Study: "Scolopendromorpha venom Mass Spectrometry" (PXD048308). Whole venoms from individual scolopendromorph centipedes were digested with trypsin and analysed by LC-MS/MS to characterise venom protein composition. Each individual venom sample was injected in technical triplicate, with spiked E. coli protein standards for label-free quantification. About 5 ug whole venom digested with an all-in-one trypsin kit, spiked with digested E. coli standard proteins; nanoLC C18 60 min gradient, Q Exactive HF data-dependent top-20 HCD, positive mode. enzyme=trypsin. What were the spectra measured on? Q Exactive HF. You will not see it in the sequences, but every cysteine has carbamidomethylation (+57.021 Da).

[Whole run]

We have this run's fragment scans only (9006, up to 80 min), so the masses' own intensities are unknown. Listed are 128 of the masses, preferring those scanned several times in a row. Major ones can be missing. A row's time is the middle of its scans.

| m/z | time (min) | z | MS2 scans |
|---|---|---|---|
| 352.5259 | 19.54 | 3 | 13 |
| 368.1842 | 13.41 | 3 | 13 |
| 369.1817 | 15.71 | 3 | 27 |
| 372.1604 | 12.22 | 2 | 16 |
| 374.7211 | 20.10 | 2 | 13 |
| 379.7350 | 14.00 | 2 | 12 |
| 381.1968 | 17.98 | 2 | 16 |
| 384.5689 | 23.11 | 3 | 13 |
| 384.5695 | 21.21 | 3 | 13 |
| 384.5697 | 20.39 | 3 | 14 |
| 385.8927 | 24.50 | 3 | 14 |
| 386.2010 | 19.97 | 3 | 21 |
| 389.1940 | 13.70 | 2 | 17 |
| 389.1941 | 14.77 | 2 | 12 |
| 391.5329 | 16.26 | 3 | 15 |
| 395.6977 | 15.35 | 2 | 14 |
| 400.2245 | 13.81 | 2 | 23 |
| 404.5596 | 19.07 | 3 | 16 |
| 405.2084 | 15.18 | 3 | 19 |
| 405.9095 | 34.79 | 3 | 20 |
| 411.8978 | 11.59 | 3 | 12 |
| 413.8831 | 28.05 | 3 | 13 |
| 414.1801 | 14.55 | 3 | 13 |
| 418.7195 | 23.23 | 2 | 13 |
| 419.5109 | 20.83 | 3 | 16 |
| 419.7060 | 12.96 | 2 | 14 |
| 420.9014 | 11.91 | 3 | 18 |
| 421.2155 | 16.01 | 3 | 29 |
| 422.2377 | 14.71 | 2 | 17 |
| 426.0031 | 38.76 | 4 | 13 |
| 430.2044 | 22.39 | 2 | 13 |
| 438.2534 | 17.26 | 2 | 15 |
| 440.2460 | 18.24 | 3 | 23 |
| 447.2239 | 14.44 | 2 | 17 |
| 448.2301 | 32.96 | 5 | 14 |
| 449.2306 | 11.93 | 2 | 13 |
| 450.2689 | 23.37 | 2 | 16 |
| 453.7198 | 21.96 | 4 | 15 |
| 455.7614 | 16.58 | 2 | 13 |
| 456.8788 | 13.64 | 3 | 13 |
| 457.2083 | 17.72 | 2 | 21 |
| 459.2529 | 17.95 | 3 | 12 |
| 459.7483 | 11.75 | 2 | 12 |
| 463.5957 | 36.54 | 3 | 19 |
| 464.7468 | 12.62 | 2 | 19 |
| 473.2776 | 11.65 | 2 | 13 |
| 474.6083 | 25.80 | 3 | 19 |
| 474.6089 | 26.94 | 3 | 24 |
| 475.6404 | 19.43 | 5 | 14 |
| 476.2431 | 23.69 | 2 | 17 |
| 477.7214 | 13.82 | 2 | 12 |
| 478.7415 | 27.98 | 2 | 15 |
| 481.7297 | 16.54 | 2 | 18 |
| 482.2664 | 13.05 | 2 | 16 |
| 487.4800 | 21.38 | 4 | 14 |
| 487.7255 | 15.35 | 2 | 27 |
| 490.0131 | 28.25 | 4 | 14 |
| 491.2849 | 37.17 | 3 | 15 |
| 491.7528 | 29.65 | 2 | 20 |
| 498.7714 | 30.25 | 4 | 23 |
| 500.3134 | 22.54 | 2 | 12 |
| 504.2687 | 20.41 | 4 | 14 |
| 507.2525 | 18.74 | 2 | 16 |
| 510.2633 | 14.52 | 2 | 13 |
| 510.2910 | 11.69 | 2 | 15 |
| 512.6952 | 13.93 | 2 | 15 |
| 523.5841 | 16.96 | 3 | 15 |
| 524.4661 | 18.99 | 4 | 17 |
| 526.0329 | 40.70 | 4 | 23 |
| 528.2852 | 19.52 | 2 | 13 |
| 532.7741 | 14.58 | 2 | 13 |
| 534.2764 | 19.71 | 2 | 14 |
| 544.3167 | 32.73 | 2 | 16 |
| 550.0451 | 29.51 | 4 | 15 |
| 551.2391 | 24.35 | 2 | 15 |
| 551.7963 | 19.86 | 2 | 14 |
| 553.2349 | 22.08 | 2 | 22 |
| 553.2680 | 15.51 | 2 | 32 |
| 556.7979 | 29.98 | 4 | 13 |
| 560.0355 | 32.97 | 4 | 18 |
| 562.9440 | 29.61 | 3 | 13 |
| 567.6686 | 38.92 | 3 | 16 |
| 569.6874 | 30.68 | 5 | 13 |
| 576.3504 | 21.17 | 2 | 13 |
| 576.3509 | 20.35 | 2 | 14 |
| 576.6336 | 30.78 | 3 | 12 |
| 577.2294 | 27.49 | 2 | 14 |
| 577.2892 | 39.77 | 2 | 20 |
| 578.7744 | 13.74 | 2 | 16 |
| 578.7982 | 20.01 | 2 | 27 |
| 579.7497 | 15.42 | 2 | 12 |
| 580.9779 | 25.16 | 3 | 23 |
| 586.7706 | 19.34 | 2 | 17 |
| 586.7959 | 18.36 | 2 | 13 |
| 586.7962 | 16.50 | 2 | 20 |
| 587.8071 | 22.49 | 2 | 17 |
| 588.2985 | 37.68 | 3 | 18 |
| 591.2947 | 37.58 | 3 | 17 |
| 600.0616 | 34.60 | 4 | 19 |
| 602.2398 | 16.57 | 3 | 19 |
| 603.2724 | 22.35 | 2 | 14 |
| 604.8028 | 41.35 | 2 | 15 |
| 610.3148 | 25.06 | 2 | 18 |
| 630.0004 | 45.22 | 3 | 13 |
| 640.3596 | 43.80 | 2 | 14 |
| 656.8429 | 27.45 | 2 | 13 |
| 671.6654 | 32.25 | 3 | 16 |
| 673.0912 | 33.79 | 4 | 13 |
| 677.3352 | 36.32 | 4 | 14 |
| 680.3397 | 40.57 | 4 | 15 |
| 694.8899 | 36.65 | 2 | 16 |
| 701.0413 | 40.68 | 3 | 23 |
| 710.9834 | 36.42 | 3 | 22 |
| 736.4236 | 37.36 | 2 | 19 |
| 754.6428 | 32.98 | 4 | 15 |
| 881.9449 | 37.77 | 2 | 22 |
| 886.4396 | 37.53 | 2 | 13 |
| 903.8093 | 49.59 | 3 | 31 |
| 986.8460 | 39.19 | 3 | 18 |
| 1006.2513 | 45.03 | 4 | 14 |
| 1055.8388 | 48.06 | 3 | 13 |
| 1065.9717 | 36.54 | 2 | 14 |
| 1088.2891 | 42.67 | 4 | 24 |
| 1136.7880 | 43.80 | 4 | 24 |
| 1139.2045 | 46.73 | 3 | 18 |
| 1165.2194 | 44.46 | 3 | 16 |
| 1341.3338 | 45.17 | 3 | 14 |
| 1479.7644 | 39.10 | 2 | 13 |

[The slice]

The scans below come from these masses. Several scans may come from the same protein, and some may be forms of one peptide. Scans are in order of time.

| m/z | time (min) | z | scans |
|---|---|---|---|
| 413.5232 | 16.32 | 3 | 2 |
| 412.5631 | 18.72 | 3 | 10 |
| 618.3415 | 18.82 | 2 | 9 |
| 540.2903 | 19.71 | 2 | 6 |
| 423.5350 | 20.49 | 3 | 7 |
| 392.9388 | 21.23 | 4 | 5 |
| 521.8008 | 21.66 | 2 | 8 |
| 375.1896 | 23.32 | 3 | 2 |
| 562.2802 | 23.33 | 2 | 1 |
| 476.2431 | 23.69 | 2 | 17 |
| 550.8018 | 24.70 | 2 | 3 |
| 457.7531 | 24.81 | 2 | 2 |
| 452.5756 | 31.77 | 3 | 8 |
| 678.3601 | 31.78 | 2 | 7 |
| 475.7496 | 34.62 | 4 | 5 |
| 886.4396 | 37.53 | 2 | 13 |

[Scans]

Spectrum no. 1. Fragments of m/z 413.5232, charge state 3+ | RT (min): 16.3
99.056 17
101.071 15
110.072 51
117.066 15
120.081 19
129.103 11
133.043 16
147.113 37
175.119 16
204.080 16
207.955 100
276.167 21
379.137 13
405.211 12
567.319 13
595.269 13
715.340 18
Ion assignments: 101.071 = imm(Q), 110.072 = imm(H), 117.066 = a2, 120.081 = imm(F), 175.119 = y1, 276.167 = y2, 405.211 = y3, 715.340 = y5
Shortlist: {"GSQGGHFYETR": "90%"}
From: Venom protein (A0A646QF81, Hemiscolopendra marginata)

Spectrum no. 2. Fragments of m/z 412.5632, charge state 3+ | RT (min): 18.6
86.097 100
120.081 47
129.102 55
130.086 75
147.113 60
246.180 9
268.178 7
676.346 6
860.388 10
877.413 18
Ion assignments: 86.097 = imm(L/I), 120.081 = imm(F), 129.102 = y1-H2O, 130.086 = y1-NH3, 147.113 = y1, 246.180 = y2, 268.178 = b2-NH3, 676.346 = y6, 860.388 = b7-NH3, 877.413 = b7
Shortlist: {"KRQFSDDIVK": "90%"}
From: Venom protein (A0A646QDU8, Hemiscolopendra marginata)

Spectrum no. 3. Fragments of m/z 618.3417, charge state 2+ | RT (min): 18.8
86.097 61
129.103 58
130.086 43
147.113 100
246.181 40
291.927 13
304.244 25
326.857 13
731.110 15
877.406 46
The same neutral mass as scan 2, at another charge and at about the same time. Shared peaks include scan 2's b7, y1 and y2.
Ion assignments: 86.097 = imm(L/I), 129.103 = y1-H2O, 130.086 = y1-NH3, 147.113 = y1, 246.181 = y2, 877.406 = b7
Shortlist: {"KRQFSDDIVK": "90%"}
From: Venom protein (A0A646QDU8, Hemiscolopendra marginata)

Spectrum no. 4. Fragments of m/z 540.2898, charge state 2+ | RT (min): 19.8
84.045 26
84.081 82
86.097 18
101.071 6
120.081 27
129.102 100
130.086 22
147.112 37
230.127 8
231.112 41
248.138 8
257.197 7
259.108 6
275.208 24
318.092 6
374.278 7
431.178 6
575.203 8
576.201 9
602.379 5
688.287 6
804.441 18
Ion assignments: 84.045 = imm(Q-NH3), 84.081 = imm(K-NH3), 86.097 = imm(L/I), 101.071 = a1, 120.081 = imm(F), 129.102 = y1-H2O, 130.086 = y1-NH3, 147.112 = y1, 248.138 = a2, 257.197 = y2-H2O, 259.108 = b2-NH3, 275.208 = y2, 318.092 = internal-SDD, 374.278 = y3, 431.178 = internal-SDDI, 575.203 = b5-H2O, 576.201 = b5-NH3, 602.379 = y5, 688.287 = b6-H2O, 804.441 = y7
Shortlist: {"QFSDDIVKK": "99%"}
From: Venom protein (A0A646QDU8, Hemiscolopendra marginata)

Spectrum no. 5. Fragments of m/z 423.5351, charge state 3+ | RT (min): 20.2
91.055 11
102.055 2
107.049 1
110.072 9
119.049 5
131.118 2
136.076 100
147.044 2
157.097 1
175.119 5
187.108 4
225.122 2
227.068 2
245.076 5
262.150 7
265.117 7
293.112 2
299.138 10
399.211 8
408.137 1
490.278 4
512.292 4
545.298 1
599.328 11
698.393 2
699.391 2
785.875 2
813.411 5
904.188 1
Ion assignments: 102.055 = imm(E), 110.072 = imm(H), 136.076 = imm(Y), 175.119 = y1, 187.108 = internal-VS, 227.068 = internal-ED-H2O, 245.076 = internal-ED, 262.150 = y2, 265.117 = internal-YE-CO, 293.112 = internal-YE, 299.138 = a2, 399.211 = y3, 408.137 = internal-YED, 512.292 = y4, 599.328 = y5, 698.393 = y6, 813.411 = y7
Shortlist: {"YYEDVSIHSR": "99%"}
From: Venom protein (A0A646QDU8, Hemiscolopendra marginata)

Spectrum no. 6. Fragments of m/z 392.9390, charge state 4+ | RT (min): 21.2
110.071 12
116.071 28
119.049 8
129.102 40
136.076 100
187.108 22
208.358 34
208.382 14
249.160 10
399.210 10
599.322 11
Ion assignments: 110.071 = imm(H), 136.076 = imm(Y), 187.108 = internal-VS, 399.210 = y3, 599.322 = y5
Shortlist: {"DGKYYEDVSIHSR": "60%", "another sequence or form": "40%"}
From: Venom protein (A0A646QDU8, Hemiscolopendra marginata), if the peptide is right

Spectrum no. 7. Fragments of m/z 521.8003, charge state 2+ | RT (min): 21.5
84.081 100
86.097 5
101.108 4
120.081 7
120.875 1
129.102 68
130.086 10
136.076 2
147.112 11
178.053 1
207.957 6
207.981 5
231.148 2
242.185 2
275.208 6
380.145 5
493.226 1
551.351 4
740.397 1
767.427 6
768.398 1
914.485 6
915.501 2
Ion assignments: 84.081 = imm(K-NH3), 86.097 = imm(L/I), 101.108 = a1, 120.081 = imm(F), 129.102 = y1-H2O, 130.086 = y1-NH3, 136.076 = imm(Y), 147.112 = y1, 275.208 = y2, 380.145 = internal-TDY, 493.226 = internal-TDYL, 551.351 = y4, 740.397 = a6, 767.427 = y6, 768.398 = b6, 914.485 = y7
Shortlist: {"KFTDYLKK": "99%"}
From: Venom protein (A0A646QDU8, Hemiscolopendra marginata)

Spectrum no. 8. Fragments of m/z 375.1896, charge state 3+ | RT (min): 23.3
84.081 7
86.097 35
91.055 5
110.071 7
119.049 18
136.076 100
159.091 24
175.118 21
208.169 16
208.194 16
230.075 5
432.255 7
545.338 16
Ion assignments: 84.081 = imm(K-NH3), 86.097 = imm(L/I), 136.076 = imm(Y), 159.091 = imm(W), 175.118 = y1, 230.075 = internal-DN, 432.255 = y3, 545.338 = y4
Shortlist: {"YDNWLKER": "90%"}
From: Venom protein (A0A646QF81, Hemiscolopendra marginata)

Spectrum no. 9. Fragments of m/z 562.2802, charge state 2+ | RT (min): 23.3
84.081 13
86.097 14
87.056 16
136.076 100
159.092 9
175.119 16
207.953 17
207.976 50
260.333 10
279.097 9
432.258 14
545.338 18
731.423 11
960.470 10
The same neutral mass as scan 8, in a different charge state and at about the same time. The peaks in common include scan 8's y1, y3 and y4.
Ion assignments: 84.081 = imm(K-NH3), 86.097 = imm(L/I), 87.056 = imm(N), 136.076 = imm(Y), 159.092 = imm(W), 175.119 = y1, 279.097 = b2, 432.258 = y3, 545.338 = y4, 731.423 = y5
Shortlist: {"YDNWLKER": "99%"}
From: Venom protein (A0A646QF81, Hemiscolopendra marginata)

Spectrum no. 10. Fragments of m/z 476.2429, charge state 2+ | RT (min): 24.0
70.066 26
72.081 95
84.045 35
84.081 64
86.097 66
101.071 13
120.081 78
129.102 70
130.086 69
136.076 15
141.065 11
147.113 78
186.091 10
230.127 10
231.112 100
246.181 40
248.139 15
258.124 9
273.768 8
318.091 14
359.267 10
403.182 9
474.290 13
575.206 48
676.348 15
Relative to scan 4, the neutral mass is about 128.09 Da lighter. Recurring here: that scan's y1. Moved by the same mass: that scan's y3 to 246.181 (y2 here), y5 to 474.290 (y4 here), y7 to 676.348 (y6 here).
Ion assignments: 72.081 = imm(V), 84.045 = imm(Q-NH3), 84.081 = imm(K-NH3), 86.097 = imm(L/I), 101.071 = a1, 120.081 = imm(F), 129.102 = y1-H2O, 130.086 = y1-NH3, 147.113 = y1, 246.181 = y2, 248.139 = a2, 258.124 = b2-H2O, 318.091 = internal-SDD, 359.267 = y3, 474.290 = y4, 575.206 = b5-H2O, 676.348 = y6
Shortlist: {"QFSDDIVK": "99%"}
From: Venom protein (A0A646QDU8, Hemiscolopendra marginata)

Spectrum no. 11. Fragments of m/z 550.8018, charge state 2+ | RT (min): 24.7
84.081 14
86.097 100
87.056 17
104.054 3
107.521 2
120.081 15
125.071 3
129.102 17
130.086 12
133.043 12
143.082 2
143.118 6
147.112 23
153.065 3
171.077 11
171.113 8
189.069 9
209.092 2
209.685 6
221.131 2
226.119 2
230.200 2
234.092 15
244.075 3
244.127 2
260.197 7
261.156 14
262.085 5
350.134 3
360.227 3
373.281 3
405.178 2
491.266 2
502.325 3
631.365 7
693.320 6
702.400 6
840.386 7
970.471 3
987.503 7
Ion assignments: 84.081 = imm(K-NH3), 86.097 = imm(L/I), 87.056 = imm(N), 129.102 = y1-H2O, 130.086 = y1-NH3, 143.118 = a2, 147.112 = y1, 171.113 = b2, 260.197 = y2, 373.281 = y3, 502.325 = y4, 631.365 = y5, 702.400 = y6, 970.471 = y9-NH3, 987.503 = y9
Shortlist: {"LGNNAEELIK": "99%"}
From: SLPTX21 (A0A646QI42, Hemiscolopendra marginata)
Likely interfering peptide: CTFSDMVNK, 2+, precursor 551.24. Ions: 261.156 = y2, 262.085 = b2, 360.227 = y3, 491.266 = y4, 693.320 = y6, 840.386 = y7

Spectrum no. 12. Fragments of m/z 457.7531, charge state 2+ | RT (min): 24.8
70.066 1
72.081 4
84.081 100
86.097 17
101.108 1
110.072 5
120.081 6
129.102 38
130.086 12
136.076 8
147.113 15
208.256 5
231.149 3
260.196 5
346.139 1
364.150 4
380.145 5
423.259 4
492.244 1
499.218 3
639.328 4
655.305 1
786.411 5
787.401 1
Compared with scan 7, the neutral mass is about 128.09 Da lighter. Recurring here: scan 7's y1. Moved by the same mass: that scan's y4 to 423.259 (y3 here), y6 to 639.328 (y5 here).
Ion assignments: 84.081 = imm(K-NH3), 86.097 = imm(L/I), 101.108 = a1, 120.081 = imm(F), 129.102 = y1-H2O, 130.086 = y1-NH3, 136.076 = imm(Y), 147.113 = y1, 260.196 = y2, 346.139 = internal-FTD-H2O, 364.150 = internal-FTD, 380.145 = internal-TDY, 423.259 = y3, 492.244 = b4, 639.328 = y5, 655.305 = b5, 786.411 = y6
Shortlist: {"KFTDYLK": "99%"}
From: Venom protein (A0A646QDU8, Hemiscolopendra marginata)

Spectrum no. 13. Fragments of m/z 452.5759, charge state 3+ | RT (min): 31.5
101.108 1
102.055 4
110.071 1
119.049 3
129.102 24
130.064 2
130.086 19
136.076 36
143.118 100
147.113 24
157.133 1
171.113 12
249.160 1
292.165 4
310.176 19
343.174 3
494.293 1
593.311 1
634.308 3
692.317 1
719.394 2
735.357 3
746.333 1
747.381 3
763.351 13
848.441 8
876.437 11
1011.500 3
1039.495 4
Ion assignments: 101.108 = imm(K), 102.055 = imm(E), 129.102 = y1-H2O, 130.086 = y1-NH3, 136.076 = imm(Y), 143.118 = a2, 147.113 = y1, 171.113 = b2, 292.165 = y2-H2O, 310.176 = y2, 343.174 = internal-EGR, 494.293 = y4, 593.311 = y9²⁺
Shortlist: {"GLEGRWYAIYK": "90%"}
From: Venom protein (A0A646QDU8, Hemiscolopendra marginata)

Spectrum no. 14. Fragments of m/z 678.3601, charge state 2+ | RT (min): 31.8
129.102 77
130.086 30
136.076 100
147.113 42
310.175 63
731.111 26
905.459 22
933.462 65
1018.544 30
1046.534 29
Ion assignments: 129.102 = y1-H2O, 130.086 = y1-NH3, 136.076 = imm(Y), 147.113 = y1, 310.175 = y2, 905.459 = a8, 933.462 = b8, 1018.544 = a9, 1046.534 = b9
Shortlist: {"GLEGRWYAIYK": "90%"}
From: Venom protein (A0A646QDU8, Hemiscolopendra marginata)

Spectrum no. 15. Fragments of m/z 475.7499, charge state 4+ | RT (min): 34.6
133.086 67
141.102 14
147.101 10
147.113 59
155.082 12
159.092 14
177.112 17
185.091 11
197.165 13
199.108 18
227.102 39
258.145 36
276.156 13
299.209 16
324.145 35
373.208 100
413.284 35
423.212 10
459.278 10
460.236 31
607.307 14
Ion assignments: 141.102 = b3-H2O²⁺, 147.113 = y1, 155.082 = internal-GP, 159.092 = imm(W), 185.091 = internal-SP, 199.108 = internal-PE-CO, 227.102 = internal-PE, 258.145 = y2-H2O, 276.156 = y2, 299.209 = b3, 324.145 = internal-WH, 373.208 = y3, 423.212 = internal-VWH, 460.236 = y4, 607.307 = y5
Shortlist: {"KIGPQVWHFAEFSPEK": "90%"}
From: Venom protein (A0A646QDU8, Hemiscolopendra marginata)

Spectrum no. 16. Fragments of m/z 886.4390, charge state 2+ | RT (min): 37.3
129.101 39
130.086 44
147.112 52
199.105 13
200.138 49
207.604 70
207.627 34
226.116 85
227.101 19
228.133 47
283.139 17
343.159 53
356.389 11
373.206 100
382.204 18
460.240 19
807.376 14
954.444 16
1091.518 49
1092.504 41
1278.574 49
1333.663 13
Relative to scan 15, the neutral mass is about 128.11 Da lighter. Shared peaks include that scan's y1, y3 and y4.
Ion assignments: 129.101 = y1-H2O, 130.086 = y1-NH3, 147.112 = y1, 283.139 = internal-GPQ, 373.206 = y3, 382.204 = internal-GPQV, 460.240 = y4, 807.376 = y7, 954.444 = y8, 1091.518 = y9
Shortlist: {"IGPQVWHFAEFSPEK": "90%"}
From: Venom protein (A0A646QDU8, Hemiscolopendra marginata)

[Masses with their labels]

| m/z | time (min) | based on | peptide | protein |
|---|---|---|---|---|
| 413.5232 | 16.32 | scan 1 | GSQGGHFYETR | Venom protein (A0A646QF81) |
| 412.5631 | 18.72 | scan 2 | KRQFSDDIVK | Venom protein (A0A646QDU8) |
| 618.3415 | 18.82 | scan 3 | KRQFSDDIVK | Venom protein (A0A646QDU8) |
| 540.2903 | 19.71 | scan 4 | QFSDDIVKK | Venom protein (A0A646QDU8) |
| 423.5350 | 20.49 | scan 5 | YYEDVSIHSR | Venom protein (A0A646QDU8) |
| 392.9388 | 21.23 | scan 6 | DGKYYEDVSIHSR (uncertain) | Venom protein (A0A646QDU8), if the peptide is right |
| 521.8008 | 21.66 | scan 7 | KFTDYLKK | Venom protein (A0A646QDU8) |
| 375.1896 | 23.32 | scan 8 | YDNWLKER | Venom protein (A0A646QF81) |
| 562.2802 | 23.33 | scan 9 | YDNWLKER | Venom protein (A0A646QF81) |
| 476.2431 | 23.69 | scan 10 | QFSDDIVK | Venom protein (A0A646QDU8) |
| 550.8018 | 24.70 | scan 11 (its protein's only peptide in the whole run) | LGNNAEELIK | SLPTX21 (A0A646QI42) (rests on one peptide) |
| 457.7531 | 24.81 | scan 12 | KFTDYLK | Venom protein (A0A646QDU8) |
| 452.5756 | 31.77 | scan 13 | GLEGRWYAIYK | Venom protein (A0A646QDU8) |
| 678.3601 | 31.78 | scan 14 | GLEGRWYAIYK | Venom protein (A0A646QDU8) |
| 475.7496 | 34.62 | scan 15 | KIGPQVWHFAEFSPEK | Venom protein (A0A646QDU8) |
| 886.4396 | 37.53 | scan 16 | IGPQVWHFAEFSPEK | Venom protein (A0A646QDU8) |

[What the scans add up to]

- Scans 1, 8 and 9: 2 peptides of Venom protein (A0A646QF81, Hemiscolopendra marginata). These scans cover residues 158-176 of its 183 residues.
- Scans 2, 3, 4, 5, 7, 10, 12, 13, 14, 15 and 16: 9 peptides of Venom protein (A0A646QDU8, Hemiscolopendra marginata). These scans cover residues 35-45 and 132-174 of its 178 residues. Scan 6 may belong here too.